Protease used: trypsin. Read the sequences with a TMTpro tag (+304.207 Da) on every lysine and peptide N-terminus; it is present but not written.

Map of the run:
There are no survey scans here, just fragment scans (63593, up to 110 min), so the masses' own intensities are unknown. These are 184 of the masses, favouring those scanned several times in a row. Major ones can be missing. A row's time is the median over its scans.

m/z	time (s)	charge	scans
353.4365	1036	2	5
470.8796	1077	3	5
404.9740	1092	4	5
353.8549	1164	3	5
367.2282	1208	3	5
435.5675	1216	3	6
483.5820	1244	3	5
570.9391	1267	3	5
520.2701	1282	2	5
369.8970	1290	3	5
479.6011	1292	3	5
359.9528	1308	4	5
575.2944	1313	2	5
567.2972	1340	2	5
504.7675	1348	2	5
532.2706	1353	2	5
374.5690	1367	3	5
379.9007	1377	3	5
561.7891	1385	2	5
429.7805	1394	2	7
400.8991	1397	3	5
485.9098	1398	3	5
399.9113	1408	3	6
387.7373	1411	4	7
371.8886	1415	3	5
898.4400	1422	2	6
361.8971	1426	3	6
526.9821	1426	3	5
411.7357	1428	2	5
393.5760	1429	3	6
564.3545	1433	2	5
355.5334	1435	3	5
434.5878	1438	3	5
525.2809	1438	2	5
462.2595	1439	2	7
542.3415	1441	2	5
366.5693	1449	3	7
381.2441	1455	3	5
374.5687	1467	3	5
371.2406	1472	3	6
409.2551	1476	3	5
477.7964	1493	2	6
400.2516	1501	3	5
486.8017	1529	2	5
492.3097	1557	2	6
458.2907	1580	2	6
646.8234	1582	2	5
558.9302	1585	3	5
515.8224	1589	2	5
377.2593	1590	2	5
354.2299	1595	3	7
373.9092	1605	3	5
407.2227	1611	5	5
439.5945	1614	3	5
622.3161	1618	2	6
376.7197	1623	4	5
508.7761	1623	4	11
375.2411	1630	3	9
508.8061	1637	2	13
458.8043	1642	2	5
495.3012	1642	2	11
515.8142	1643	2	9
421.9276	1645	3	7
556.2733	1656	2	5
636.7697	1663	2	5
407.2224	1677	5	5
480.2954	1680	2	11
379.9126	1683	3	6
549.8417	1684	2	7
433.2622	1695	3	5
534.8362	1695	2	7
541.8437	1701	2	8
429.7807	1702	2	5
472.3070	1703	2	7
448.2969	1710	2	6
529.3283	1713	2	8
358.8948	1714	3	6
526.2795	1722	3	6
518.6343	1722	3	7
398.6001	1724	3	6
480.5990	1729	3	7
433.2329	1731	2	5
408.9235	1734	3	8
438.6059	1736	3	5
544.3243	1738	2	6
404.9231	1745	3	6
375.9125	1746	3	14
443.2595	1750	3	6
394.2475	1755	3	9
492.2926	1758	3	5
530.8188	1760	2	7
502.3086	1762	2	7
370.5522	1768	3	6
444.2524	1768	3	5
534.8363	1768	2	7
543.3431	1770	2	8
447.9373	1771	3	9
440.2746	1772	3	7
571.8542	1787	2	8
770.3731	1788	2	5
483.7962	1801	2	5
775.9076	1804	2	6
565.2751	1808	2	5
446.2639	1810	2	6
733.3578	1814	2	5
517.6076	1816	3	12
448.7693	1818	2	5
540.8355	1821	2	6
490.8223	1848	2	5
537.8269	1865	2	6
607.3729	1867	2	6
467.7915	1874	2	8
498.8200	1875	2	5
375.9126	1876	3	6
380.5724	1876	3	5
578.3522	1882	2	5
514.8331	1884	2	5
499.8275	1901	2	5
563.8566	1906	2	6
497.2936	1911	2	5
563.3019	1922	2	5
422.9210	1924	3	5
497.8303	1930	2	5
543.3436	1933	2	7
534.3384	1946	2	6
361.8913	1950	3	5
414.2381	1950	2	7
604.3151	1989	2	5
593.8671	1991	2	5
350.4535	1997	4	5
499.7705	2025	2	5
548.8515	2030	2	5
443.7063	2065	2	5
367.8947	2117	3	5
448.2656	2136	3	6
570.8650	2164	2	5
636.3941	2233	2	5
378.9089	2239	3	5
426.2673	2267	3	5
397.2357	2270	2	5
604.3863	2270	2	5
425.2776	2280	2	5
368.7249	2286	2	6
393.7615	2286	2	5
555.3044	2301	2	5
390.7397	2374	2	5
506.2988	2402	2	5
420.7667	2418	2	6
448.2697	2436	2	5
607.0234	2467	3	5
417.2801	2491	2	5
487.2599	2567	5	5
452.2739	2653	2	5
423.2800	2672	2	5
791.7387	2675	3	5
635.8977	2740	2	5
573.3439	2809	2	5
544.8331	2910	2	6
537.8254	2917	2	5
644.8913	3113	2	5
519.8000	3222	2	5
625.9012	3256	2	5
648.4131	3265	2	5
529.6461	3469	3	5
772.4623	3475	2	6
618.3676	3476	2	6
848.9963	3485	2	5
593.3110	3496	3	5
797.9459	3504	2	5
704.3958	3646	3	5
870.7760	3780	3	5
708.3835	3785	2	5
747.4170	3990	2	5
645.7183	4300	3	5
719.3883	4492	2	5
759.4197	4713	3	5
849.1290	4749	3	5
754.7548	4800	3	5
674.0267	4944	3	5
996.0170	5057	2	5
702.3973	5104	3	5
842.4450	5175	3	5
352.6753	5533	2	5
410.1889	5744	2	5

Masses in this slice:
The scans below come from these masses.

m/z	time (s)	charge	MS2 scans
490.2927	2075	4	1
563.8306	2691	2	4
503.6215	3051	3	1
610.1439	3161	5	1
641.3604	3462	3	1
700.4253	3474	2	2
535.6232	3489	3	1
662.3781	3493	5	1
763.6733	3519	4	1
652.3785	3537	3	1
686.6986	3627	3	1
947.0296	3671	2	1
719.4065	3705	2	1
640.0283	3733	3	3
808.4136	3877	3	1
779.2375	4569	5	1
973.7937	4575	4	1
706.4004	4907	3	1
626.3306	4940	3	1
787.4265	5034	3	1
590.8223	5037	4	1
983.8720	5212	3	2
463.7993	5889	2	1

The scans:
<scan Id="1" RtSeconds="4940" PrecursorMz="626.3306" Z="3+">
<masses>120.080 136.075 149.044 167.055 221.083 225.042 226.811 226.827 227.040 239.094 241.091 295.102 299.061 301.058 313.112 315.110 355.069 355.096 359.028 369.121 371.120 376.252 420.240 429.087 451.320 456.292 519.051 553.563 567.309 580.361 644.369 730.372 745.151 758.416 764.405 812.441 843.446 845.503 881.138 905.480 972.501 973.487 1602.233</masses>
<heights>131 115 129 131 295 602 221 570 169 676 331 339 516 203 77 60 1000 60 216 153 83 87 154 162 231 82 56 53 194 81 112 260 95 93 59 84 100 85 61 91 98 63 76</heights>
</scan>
Suggested sequence: DFYLEFNTSPAIR
Confidence: secure, 99%
Also possible: none
Assignments: immonium F (120.080), immonium Y (136.075), b1 (420.240), y4 (456.292), b2 (567.309), y6 (644.369), b3 (730.372), y7 (758.416), b4 (843.446), y8 (905.480), b5 (972.501)

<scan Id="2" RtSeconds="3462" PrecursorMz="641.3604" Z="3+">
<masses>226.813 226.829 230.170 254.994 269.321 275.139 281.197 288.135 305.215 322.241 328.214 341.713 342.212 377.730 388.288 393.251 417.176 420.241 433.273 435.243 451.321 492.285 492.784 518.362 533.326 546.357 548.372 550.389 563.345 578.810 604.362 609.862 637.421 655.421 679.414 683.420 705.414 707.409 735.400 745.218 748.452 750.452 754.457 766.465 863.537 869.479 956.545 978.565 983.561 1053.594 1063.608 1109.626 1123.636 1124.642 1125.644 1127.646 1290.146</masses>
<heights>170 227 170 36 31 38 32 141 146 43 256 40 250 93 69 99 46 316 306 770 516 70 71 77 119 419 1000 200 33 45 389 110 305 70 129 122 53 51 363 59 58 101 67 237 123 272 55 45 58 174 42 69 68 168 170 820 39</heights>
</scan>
Suggested sequence: QLHADPW(kyn)ESVK
Confidence: probable, 90%
Also possible: none
Assignments: internal PW(kyn) (288.135), cleaved tag (305.215), b3^2 (342.212), b4^2 (377.730), internal PW(kyn)E (417.176), b1 (433.273), b5^2 (435.243), y1 (451.321), a2 (518.362), b2 (546.357), y2 (550.389), b7^2 (578.810), y3 (637.421), a3 (655.421), b3 (683.420), y4-H2O (748.452), b4 (754.457), y4 (766.465), b5 (869.479), y5 (956.545), y6 (1053.594)

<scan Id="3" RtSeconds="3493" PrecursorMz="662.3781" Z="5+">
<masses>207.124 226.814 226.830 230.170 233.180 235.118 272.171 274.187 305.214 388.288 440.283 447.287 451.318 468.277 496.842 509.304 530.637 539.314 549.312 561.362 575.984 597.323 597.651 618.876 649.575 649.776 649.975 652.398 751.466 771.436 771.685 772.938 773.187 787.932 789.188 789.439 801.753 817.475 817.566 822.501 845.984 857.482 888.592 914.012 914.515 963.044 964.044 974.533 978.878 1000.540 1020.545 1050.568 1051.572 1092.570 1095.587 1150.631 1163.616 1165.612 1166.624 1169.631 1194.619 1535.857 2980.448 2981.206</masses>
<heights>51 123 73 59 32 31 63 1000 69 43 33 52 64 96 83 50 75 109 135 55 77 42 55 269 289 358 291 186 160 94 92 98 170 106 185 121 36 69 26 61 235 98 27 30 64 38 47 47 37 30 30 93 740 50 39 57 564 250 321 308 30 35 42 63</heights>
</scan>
Suggested sequence: AAIKEDM(ox)PHGDVTTESLALKPR
Confidence: probable, 90%
Also possible: none
Assignments: y2 (272.171), cleaved tag (305.214), b2 (447.287), b4^2 (496.842), b5^2 (561.362), b11^3 (597.323), b6^2 (618.876), parent-CH4SO^5 (649.575), parent-CH4SO^5+i (649.776), parent-CH4SO^5+2i (649.975), y12^2 (817.475), y4 (817.566), y13^2 (845.984), y5 (888.592), y14^2 (914.515), y15^2 (963.044)
Likely also present: YAIVANDVR [z=2] - y2 (274.187), b2 (539.314), b3 (652.398), b4 (751.466), b5 (822.501), y8 (857.482), b7 (1051.572)

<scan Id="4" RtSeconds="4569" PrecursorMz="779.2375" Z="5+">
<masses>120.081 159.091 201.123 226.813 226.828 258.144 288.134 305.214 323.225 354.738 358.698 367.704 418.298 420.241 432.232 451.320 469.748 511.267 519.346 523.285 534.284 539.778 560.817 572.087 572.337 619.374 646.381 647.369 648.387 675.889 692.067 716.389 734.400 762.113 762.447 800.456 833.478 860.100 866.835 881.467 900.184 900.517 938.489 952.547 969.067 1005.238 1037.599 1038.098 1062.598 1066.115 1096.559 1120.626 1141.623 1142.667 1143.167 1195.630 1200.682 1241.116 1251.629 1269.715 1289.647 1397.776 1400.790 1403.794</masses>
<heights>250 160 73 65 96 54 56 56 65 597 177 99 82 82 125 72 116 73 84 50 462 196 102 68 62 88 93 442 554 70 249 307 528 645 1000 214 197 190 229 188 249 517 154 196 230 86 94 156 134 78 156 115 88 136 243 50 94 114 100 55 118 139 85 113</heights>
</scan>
Suggested sequence: DNISFGTGVTVVDPLHGDIVKPAQDTRK
Confidence: probable, 90%
Also possible: none
Assignments: immonium F (120.081), internal TGV (258.144), cleaved tag (305.214), y3^2 (354.738), b1 (420.241), y1 (451.320), b2 (534.284), a3 (619.374), b3 (647.369), b4-H2O (716.389), b4 (734.400), b5 (881.467), b6 (938.489), b8 (1096.559), b9 (1195.630)

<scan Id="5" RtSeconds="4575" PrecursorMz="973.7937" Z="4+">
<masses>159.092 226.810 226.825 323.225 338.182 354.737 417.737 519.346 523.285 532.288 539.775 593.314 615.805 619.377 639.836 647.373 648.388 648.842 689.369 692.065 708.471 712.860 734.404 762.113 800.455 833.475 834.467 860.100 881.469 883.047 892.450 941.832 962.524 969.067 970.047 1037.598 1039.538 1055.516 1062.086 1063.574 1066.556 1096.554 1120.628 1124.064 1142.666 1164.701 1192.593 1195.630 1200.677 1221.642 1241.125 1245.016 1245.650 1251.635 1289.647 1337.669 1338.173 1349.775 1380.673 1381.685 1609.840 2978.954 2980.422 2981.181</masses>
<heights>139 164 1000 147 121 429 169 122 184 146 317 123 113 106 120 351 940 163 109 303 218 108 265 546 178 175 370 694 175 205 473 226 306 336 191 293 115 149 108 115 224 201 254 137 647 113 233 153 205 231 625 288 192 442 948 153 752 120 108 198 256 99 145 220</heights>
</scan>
Same neutral mass as scan 4, in a different charge state and at about the same time. Shared peaks include scan 4's b3, b4, b5, b8, b9 and y3^2.
Suggested sequence: DNISFGTGVTVVDPLHGDIVKPAQDTRK
Confidence: probable, 90%
Also possible: none
Assignments: y3^2 (354.737), a3 (619.377), b3 (647.373), y3 (708.471), b4 (734.404), b5 (881.469), b7 (1039.538), b8 (1096.554), b9 (1195.630), b13 (1609.840)

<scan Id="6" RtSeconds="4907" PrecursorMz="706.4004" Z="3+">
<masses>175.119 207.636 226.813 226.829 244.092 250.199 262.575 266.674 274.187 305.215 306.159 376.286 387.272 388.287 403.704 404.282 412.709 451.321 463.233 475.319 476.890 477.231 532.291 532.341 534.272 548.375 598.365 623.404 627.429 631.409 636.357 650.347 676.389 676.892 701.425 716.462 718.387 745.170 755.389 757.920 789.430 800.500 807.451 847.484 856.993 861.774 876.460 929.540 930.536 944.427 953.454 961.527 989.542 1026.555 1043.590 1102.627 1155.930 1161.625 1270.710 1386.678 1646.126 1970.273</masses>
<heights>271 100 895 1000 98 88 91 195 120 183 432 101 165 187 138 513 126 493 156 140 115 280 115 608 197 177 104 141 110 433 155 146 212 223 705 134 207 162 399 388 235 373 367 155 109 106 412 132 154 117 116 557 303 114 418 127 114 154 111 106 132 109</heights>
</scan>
Suggested sequence: VQVSEGGLNEVSNILVR
Confidence: secure, 99%
Also possible: none
Assignments: y1 (175.119), internal EGG (244.092), y2 (274.187), cleaved tag (305.215), a1 (376.286), y3 (387.272), b1 (404.282), b2 (532.341), b3 (631.409), y6 (701.425), y7 (800.500), b5 (847.484), y8 (929.540), y8+i (930.536), b7 (961.527), y9-NH3 (1026.555), y9 (1043.590), y12 (1270.710)

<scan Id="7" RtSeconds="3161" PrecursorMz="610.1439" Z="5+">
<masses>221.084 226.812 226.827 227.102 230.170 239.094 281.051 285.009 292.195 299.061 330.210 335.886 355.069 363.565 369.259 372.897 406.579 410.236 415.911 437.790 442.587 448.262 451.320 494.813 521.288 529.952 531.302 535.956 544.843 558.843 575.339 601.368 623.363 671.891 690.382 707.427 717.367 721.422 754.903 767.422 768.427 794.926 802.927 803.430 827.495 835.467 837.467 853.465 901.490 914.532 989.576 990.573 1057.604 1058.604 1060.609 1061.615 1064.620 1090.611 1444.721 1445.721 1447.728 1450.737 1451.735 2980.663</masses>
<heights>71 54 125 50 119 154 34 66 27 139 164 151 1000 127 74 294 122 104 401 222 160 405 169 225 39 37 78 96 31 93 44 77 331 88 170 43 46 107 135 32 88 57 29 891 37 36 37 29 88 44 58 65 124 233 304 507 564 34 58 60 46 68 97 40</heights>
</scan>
Suggested sequence: KHNQEPVPETEKGEWLGR
Confidence: secure, 99%
Also possible: none
Assignments: internal EP (227.102), b2^3 (292.195), b3^3 (330.210), b1^2 (369.259), b4^3 (372.897), b5^3 (415.911), b2^2 (437.790), b6^3 (448.262), b3^2 (494.813), y4 (531.302), y11^3 (535.956), b4^2 (558.843), y7^2 (575.339), b5^2 (623.363), b6^2 (671.891), y9^2 (690.382), y6 (717.367), b7^2 (721.422), y10^2 (754.903), y11^2 (803.430), y13^2 (901.490)

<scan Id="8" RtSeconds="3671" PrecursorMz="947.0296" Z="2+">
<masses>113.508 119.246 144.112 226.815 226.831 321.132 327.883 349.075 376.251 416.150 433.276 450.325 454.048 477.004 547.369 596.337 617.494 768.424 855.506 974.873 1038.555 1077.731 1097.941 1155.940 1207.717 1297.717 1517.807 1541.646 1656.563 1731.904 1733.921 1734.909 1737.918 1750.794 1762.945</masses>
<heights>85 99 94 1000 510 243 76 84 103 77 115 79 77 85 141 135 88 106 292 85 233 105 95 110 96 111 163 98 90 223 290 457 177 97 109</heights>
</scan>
Suggested sequence: AGYTANGVPANISVVR
Confidence: probable, 90%
Also possible: none
Assignments: b1 (376.251), b2 (433.276), b3 (596.337), b5 (768.424), y8 (855.506), b8 (1038.555), y13 (1297.717), y15 (1517.807)

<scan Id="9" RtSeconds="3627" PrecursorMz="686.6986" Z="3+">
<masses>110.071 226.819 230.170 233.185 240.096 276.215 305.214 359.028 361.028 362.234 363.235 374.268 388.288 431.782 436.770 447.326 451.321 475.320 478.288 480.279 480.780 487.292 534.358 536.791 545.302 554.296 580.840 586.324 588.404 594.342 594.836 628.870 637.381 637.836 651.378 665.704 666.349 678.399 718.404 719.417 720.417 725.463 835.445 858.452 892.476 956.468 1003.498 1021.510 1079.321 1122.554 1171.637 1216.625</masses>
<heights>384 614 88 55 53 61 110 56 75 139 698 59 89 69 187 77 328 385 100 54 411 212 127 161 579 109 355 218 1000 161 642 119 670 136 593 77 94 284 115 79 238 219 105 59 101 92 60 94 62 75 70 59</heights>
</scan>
Suggested sequence: GIIHFTEGDGEM(ox)K
Confidence: secure, 99%
Also possible: none
Assignments: immonium H (110.071), cleaved tag (305.214), b1 (362.234), b4^2 (363.235), b5^2 (436.770), a2 (447.326), y1 (451.321), b2 (475.320), b6-H2O^2 (478.288), b6^2 (487.292), y2-CH4SO (534.358), b3 (588.404), b9^2 (637.836), b10^2 (666.349), y4-CH4SO (720.417), b4 (725.463), y5-CH4SO (835.445), y6 (956.468), y7-CH4SO (1021.510), y8-CH4SO (1122.554)

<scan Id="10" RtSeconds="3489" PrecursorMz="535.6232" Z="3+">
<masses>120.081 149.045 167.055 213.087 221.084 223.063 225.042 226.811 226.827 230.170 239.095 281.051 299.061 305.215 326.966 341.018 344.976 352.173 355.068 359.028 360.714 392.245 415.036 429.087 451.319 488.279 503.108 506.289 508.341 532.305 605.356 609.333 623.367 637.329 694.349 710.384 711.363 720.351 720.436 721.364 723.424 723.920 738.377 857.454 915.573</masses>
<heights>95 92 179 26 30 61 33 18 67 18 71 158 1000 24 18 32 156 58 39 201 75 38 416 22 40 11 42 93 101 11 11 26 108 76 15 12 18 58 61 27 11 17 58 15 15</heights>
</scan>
Suggested sequence: SNMTFPDGK
Confidence: secure, 99%
Also possible: none
Assignments: immonium F (120.081), cleaved tag (305.215), y4^2 (360.714), b1 (392.245), y1 (451.319), b2-H2O (488.279), b2 (506.289), y2 (508.341), y3-H2O (605.356), a3 (609.333), y3 (623.367), b3 (637.329), a4 (710.384), b4 (738.377)

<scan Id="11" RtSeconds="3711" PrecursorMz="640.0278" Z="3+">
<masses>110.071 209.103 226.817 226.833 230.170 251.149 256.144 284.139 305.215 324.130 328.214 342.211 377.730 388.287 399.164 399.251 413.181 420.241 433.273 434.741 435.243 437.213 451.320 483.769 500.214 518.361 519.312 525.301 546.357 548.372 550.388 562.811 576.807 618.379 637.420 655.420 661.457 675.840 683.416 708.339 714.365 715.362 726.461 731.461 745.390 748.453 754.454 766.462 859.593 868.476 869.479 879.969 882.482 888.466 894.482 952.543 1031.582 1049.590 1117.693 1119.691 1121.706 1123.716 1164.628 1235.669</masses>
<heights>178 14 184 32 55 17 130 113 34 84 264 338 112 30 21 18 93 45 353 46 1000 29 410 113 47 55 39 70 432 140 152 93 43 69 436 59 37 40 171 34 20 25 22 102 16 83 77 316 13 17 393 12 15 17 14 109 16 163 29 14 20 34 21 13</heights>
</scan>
Compared with scan 2, the neutral mass is about 4.00 Da lighter. Recurring here: that scan's b4, b4^2, b5, b5^2, y1, y2, y3 and y4. Moved by the same mass, divided by the ion's charge: scan 2's b7^2 to 576.807, y5 to 952.543, y6 to 1049.590.
Suggested sequence: QLHADPWESVK
Confidence: secure, 99%
Also possible: none
Assignments: immonium H (110.071), internal HA (209.103), internal LH (251.149), internal PW-CO (256.144), internal PW (284.139), cleaved tag (305.215), internal HAD (324.130), b3^2 (342.211), b4^2 (377.730), internal DPW (399.164), internal PWE (413.181), b1 (433.273), b5^2 (435.243), internal LHAD (437.213), y1 (451.320), b6^2 (483.769), internal PWES (500.214), a2 (518.361), y6^2 (525.301), b2 (546.357), y2 (550.388), b7^2 (576.807), y3 (637.420), a3 (655.420), b9-H2O^2 (675.840), b3 (683.416), a4 (726.461), y4-H2O (748.453), b4 (754.454), y4 (766.462), b5 (869.479), y5 (952.543), y6-H2O (1031.582), y6 (1049.590), y7 (1164.628), y8 (1235.669)

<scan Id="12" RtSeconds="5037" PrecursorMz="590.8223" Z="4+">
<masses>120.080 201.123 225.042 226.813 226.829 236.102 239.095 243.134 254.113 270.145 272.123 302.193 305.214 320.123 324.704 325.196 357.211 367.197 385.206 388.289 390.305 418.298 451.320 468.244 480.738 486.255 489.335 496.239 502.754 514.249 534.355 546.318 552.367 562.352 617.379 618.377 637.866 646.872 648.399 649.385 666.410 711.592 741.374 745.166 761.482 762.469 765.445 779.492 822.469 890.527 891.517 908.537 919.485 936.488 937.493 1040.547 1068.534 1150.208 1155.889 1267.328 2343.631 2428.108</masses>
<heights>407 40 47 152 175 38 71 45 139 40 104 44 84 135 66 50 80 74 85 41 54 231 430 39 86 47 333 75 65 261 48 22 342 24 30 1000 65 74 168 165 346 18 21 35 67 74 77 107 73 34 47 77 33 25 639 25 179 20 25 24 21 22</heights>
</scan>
Suggested sequence: LAEFGDMPSSLEINTK
Confidence: secure, 99%
Also possible: none
Assignments: immonium F (120.080), internal SL (201.123), internal LE (243.134), internal PSS-H2O (254.113), internal PSS (272.123), cleaved tag (305.214), internal FGD (320.123), y3-H2O^2 (324.704), y3-NH3^2 (325.196), internal PSSL (385.206), a1 (390.305), b1 (418.298), y1 (451.320), b2 (489.335), internal PSSLE (514.249), y2-H2O (534.355), y7-NH3^2 (546.318), y2 (552.367), b3 (618.377), y9-H2O^2 (637.866), y9^2 (646.872), y3-H2O (648.399), y3-NH3 (649.385), y3 (666.410), y4-H2O (761.482), y4-NH3 (762.469), b4 (765.445), y4 (779.492), b5 (822.469), y5-H2O (890.527), y5-NH3 (891.517), y5 (908.537), b6-H2O (919.485), b6 (937.493), b7 (1068.534)

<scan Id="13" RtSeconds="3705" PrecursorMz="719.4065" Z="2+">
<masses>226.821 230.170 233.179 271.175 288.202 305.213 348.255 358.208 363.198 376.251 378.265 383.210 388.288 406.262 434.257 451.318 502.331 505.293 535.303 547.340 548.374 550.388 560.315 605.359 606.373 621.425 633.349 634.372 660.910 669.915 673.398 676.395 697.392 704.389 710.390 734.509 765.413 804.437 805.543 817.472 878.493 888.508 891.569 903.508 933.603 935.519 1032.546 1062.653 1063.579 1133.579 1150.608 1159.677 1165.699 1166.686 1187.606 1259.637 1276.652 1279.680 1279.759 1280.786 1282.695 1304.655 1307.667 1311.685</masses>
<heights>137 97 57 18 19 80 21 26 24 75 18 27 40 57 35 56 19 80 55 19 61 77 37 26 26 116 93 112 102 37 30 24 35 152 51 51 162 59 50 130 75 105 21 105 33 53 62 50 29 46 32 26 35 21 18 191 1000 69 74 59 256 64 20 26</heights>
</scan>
Suggested sequence: TEVMLGQSLR
Confidence: secure, 99%
Also possible: none
Assignments: y2-NH3 (271.175), y2 (288.202), cleaved tag (305.213), y3-NH3 (358.208), a1 (378.265), b1 (406.262), b2 (535.303), y5 (560.315), a3 (606.373), b3 (634.372), y6 (673.398), b4 (765.413), y7 (804.437), b5 (878.493), y8 (903.508), b6 (935.519), y9 (1032.546), b7 (1063.579), b8-NH3 (1133.579), b8 (1150.608)
Likely also present: AEQALAKV [z=2] - b2 (505.293), y2 (550.388), y3 (621.425), b3 (633.349), b4 (704.389), y4 (734.509), y5 (805.543), b5 (817.472), b6 (888.508), y6 (933.603), y7 (1062.653)

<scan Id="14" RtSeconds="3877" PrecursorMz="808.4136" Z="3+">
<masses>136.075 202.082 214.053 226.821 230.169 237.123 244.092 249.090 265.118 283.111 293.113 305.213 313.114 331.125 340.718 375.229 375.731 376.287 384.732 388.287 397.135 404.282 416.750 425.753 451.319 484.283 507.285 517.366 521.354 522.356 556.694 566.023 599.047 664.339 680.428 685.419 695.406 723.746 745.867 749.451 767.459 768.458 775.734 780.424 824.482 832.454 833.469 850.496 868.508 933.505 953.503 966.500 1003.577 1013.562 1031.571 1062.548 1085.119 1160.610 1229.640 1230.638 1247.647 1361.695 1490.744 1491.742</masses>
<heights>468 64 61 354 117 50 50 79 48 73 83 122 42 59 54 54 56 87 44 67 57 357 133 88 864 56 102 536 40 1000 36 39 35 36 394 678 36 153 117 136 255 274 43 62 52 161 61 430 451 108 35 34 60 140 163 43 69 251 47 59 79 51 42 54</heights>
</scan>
Suggested sequence: VIYSTYESNETM(ox)YAK
Confidence: secure, 99%
Also possible: none
Assignments: immonium Y (136.075), internal SN (202.082), internal TY-CO (237.123), internal NE (244.092), internal TM(ox) (249.090), internal TY (265.118), internal YE (293.113), cleaved tag (305.213), internal ESN-H2O (313.114), internal ESN (331.125), a1 (376.287), b1 (404.282), y1 (451.319), b2 (517.366), y2 (522.356), b3 (680.428), y3 (685.419), b4-H2O (749.451), b4 (767.459), y4-CH4SO (768.458), y4 (832.454), b5-H2O (850.496), b5 (868.508), y5 (933.505), a6 (1003.577), b6-H2O (1013.562), b6 (1031.571), y6 (1062.548), b7 (1160.610), b8-H2O (1229.640), b8-H2O+i (1230.638), b8 (1247.647), b9 (1361.695), b10 (1490.744), b10+i (1491.742)

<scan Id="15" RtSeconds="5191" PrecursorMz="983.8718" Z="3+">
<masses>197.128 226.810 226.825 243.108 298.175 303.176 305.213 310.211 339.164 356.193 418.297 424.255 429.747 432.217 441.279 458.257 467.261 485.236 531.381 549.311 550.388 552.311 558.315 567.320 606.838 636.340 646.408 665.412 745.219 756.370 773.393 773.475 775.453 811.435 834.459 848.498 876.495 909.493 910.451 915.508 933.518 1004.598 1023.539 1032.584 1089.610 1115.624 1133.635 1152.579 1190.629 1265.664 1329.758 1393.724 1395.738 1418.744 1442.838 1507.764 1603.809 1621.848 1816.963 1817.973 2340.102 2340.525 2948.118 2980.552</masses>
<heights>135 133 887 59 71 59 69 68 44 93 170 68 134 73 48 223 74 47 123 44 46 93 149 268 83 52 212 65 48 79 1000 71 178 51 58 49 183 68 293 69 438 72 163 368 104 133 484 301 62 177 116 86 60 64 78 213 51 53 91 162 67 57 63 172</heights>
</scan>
Suggested sequence: LIDETGVTPVINQIELHPLMQ(deam)QR
Confidence: probable, 95%
Also possible: none
Assignments: internal PV (197.128), internal NQ (243.108), internal VTP (298.175), y2 (303.176), cleaved tag (305.213), internal PVI (310.211), internal INQ (356.193), b1 (418.297), internal PVIN (424.255), y3 (432.217), internal NQIE (485.236), b2 (531.381), internal PVINQ (552.311), b3 (646.408), y6-NH3 (756.370), y6 (773.393), b4 (775.453), a5 (848.498), b5 (876.495), y7 (910.451), b6-H2O (915.508), b6 (933.518), a7 (1004.598), y8 (1023.539), b7 (1032.584), b8-H2O (1115.624), b8 (1133.635), y9 (1152.579), y10 (1265.664), b10 (1329.758), y11 (1393.724), b11 (1442.838), y12 (1507.764), y13-NH3 (1603.809), y15 (1816.963), y15+i (1817.973)

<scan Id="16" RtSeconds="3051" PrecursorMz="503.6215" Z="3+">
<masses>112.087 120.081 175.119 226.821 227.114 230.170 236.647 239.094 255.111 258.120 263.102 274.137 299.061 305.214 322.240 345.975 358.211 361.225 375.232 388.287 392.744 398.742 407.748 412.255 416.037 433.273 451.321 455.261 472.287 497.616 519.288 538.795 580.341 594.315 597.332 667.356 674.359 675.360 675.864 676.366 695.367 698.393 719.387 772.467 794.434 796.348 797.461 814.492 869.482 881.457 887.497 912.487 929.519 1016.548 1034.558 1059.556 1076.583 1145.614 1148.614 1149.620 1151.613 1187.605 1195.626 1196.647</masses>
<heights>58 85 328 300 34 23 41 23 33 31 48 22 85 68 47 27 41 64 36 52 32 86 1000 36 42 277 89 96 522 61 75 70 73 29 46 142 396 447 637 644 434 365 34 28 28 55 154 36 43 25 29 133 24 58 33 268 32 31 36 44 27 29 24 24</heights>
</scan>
Suggested sequence: QFDVSRPSLR
Confidence: secure, 99%
Also possible: none
Assignments: immonium R-NH3 (112.087), immonium F (120.081), y1 (175.119), y4^2 (236.647), internal FD (263.102), cleaved tag (305.214), y6^2 (358.211), y3 (375.232), y7-H2O^2 (398.742), y7^2 (407.748), b1 (433.273), y4-NH3 (455.261), y4 (472.287), parent-H2O^3 (497.616), b6^2 (519.288), y9^2 (538.795), b2 (580.341), b3 (695.367), y6-NH3 (698.393), b4 (794.434), y7-NH3 (797.461), y7 (814.492), y8-NH3 (912.487), y8 (929.519), y9-NH3 (1059.556), y9 (1076.583)

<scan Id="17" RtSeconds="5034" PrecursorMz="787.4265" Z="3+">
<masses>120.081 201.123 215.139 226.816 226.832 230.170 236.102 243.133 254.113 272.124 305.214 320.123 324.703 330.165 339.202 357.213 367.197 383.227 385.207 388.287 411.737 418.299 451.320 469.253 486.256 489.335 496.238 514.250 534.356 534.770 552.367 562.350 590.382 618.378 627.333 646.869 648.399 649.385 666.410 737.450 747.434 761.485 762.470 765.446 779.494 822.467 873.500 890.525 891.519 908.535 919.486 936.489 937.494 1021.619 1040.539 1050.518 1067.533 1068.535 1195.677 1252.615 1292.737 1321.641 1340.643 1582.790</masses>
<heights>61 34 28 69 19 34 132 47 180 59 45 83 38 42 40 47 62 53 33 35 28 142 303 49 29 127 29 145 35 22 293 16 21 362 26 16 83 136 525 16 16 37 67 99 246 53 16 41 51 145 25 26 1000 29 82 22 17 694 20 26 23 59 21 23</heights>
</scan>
The same neutral mass as scan 12, at another charge and at about the same time. Recurring here: scan 12's b6, b7, y1, y2, y3, y4, y5 and y9^2.
Suggested sequence: LAEFGDMPSSLEINTK
Confidence: secure, 99%
Also possible: none
Assignments: immonium F (120.081), internal SL (201.123), internal LE-CO (215.139), internal LE (243.133), internal PSS-H2O (254.113), internal PSS (272.124), cleaved tag (305.214), internal FGD (320.123), y3-H2O^2 (324.703), internal SLE (330.165), internal PSSL (385.207), b1 (418.299), y1 (451.320), b2 (489.335), internal PSSLE (514.250), y2-H2O (534.356), y2 (552.367), a3 (590.382), b3 (618.378), internal PSSLEI (627.333), y9^2 (646.869), y3-H2O (648.399), y3-NH3 (649.385), y3 (666.410), a4 (737.450), b4-H2O (747.434), y4-H2O (761.485), y4-NH3 (762.470), b4 (765.446), y4 (779.494), b5 (822.467), y5-H2O (890.525), y5 (908.535), b6-H2O (919.486), b6 (937.494), y6 (1021.619), a7 (1040.539), b7-H2O (1050.518), b7 (1068.535), y8 (1195.677), b9 (1252.615), y9 (1292.737), b10-H2O (1321.641)

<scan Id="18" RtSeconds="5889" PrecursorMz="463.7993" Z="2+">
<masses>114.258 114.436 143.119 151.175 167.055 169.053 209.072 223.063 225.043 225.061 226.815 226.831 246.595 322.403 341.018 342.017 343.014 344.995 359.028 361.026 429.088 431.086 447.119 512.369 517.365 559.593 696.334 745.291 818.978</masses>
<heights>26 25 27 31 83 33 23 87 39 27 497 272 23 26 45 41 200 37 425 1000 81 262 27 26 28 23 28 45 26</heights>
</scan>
Suggested sequence: unassigned

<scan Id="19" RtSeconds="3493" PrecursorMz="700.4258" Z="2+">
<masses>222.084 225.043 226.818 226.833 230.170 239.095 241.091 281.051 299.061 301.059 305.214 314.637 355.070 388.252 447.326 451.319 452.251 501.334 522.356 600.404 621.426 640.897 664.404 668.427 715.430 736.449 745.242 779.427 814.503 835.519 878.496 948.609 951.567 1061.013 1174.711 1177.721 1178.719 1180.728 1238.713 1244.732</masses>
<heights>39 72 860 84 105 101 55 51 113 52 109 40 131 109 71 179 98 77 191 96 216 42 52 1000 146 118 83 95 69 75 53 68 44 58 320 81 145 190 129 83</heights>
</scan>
Suggested sequence: M(ox)IVDVAK
Confidence: uncertain, 50%
Also possible: M(ox)LVDVAK (uncertain, 50%)
Leucine and isoleucine cannot be told apart here.
Assignments (best match): cleaved tag (305.214), y1 (451.319), b1 (452.251), b2-CH4SO (501.334), y2 (522.356), b3-CH4SO (600.404), y3 (621.426), b3 (664.404), parent-CH4SO^2 (668.427), b4-CH4SO (715.430), y4 (736.449), b4 (779.427), b5-CH4SO (814.503), y5 (835.519), b5 (878.496), y6 (948.609)

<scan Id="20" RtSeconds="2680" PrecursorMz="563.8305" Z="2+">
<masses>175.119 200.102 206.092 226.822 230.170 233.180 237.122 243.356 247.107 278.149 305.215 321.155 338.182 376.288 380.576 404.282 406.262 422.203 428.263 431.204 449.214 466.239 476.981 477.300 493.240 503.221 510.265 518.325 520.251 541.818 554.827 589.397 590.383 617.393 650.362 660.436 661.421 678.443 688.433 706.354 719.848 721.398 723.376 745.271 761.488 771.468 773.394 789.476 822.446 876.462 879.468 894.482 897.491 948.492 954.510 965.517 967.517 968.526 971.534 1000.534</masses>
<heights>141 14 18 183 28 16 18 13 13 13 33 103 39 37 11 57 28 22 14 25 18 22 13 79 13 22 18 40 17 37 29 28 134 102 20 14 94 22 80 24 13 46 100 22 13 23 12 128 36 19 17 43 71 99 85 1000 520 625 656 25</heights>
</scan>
Suggested sequence: TALAQYR
Confidence: secure, 99%
Also possible: none
Assignments: y1 (175.119), cleaved tag (305.215), y2-NH3 (321.155), y2 (338.182), b1 (406.262), y3-NH3 (449.214), y3 (466.239), b2 (477.300), y4-NH3 (520.251), parent-H2O^2 (554.827), b3 (590.383), y5 (650.362), b4 (661.421), y6 (721.398), a5 (761.488), b5-H2O (771.468), b5 (789.476)
Likely also present: VGGVATYR [z=2] - y4 (510.265), b3 (518.325), b4 (617.393), b5 (688.433), y7 (723.376)

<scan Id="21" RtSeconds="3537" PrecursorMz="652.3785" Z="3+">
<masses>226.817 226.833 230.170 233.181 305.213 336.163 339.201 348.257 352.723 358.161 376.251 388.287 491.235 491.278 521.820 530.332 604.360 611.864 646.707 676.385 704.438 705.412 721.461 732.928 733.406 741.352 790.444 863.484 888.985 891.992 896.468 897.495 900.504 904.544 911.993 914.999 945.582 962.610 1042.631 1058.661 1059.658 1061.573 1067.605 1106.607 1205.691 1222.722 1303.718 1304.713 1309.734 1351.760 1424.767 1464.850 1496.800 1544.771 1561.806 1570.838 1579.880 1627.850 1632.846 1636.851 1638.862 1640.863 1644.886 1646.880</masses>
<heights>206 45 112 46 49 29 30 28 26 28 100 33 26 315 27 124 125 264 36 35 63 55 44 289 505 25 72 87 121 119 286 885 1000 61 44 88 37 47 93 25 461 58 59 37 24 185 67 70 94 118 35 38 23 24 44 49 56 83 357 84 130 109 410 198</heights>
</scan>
Suggested sequence: ADLEYPLQNKR
Confidence: secure, 99%
Also possible: none
Assignments: cleaved tag (305.213), internal PLQ (339.201), a1 (348.257), y3-NH3^2 (352.723), internal DLE (358.161), b1 (376.251), b2 (491.278), y6-NH3^2 (521.820), y6^2 (530.332), b3 (604.360), y7^2 (611.864), parent-NH3^3 (646.707), y8^2 (676.385), y3-NH3 (704.438), a4 (705.412), y3 (721.461), y9^2 (732.928), b4 (733.406), y10^2 (790.444), b5 (896.468), y5-NH3 (945.582), y5 (962.610), y6-NH3 (1042.631), y6 (1059.658), b7 (1106.607), y7-NH3 (1205.691), y7 (1222.722), y8 (1351.760), y9 (1464.850), y10 (1579.880)

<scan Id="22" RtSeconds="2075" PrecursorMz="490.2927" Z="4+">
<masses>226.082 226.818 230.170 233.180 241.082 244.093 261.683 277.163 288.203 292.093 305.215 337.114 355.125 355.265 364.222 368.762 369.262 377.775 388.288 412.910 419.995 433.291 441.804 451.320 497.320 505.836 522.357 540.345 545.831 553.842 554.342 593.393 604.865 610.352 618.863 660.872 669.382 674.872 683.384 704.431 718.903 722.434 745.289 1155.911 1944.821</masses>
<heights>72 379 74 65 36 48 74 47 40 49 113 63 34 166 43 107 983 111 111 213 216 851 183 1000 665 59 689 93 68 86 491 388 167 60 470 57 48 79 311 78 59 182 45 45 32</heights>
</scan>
Suggested sequence: KQQNEEAAK
Confidence: secure, 99%
Also possible: none
Assignments: internal NE-H2O (226.082), internal NE (244.093), y2^2 (261.683), cleaved tag (305.215), b1^2 (369.262), b2^2 (433.291), y1 (451.320), b3^2 (497.320), y2 (522.357), b4-NH3^2 (545.831), b4^2 (554.342), y3 (593.393), b5-NH3^2 (610.352), b5^2 (618.863), b6-NH3^2 (674.872), b6^2 (683.384), y4-H2O (704.431), b7^2 (718.903), y4 (722.434)

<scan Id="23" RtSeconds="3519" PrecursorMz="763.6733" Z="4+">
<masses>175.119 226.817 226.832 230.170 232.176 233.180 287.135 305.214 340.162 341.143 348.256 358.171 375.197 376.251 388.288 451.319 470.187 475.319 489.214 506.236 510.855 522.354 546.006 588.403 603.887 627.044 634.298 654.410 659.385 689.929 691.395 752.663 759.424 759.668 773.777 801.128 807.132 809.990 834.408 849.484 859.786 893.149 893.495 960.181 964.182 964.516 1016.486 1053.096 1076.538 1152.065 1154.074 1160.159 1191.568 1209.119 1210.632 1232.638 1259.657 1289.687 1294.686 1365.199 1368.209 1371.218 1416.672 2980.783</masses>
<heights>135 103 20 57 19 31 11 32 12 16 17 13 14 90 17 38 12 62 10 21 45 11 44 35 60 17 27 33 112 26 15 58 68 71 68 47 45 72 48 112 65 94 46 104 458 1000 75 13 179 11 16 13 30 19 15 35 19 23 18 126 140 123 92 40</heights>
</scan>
Suggested sequence: AVIKGETATRPQDEITVQMAER
Confidence: secure, 99%
Also possible: none
Assignments: y1 (175.119), y2-NH3 (287.135), cleaved tag (305.214), internal PQD (341.143), a1 (348.256), y3-NH3 (358.171), y3 (375.197), b1 (376.251), internal PQDE (470.187), b2 (475.319), y4-NH3 (489.214), y4 (506.236), b4^2 (510.855), b10^3 (546.006), b3 (588.403), b6^2 (603.887), y5 (634.298), b7^2 (654.410), b13^3 (659.385), b8^2 (689.929), parent-NH3^4 (759.424), b16^3 (773.777), b10-NH3^2 (809.990), y7 (834.408), b18^3 (849.484), y20^3 (859.786), y18^2 (1016.486), b14^2 (1053.096), y9 (1076.538), b16^2 (1160.159), y10 (1191.568), y19^2 (1232.638), y12 (1416.672)

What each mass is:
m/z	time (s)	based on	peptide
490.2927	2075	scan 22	KQQNEEAAK
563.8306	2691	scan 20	TALAQYR
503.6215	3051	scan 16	QFDVSRPSLR
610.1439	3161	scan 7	KHNQEPVPETEKGEWLGR
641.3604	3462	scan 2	QLHADPW(kyn)ESVK
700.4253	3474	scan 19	M(ox)IVDVAK (I or L uncertain)
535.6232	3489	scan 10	SNMTFPDGK
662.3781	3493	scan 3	AAIKEDM(ox)PHGDVTTESLALKPR
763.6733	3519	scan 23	AVIKGETATRPQDEITVQMAER
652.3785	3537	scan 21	ADLEYPLQNKR
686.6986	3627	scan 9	GIIHFTEGDGEM(ox)K
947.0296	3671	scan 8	AGYTANGVPANISVVR
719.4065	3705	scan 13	TEVMLGQSLR
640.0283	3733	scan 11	QLHADPWESVK
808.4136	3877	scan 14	VIYSTYESNETM(ox)YAK
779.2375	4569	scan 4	DNISFGTGVTVVDPLHGDIVKPAQDTRK
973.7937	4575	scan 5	DNISFGTGVTVVDPLHGDIVKPAQDTRK
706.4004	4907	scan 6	VQVSEGGLNEVSNILVR
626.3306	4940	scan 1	DFYLEFNTSPAIR
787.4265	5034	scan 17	LAEFGDMPSSLEINTK
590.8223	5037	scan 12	LAEFGDMPSSLEINTK
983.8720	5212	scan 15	LIDETGVTPVINQIELHPLMQ(deam)QR
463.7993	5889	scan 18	unassigned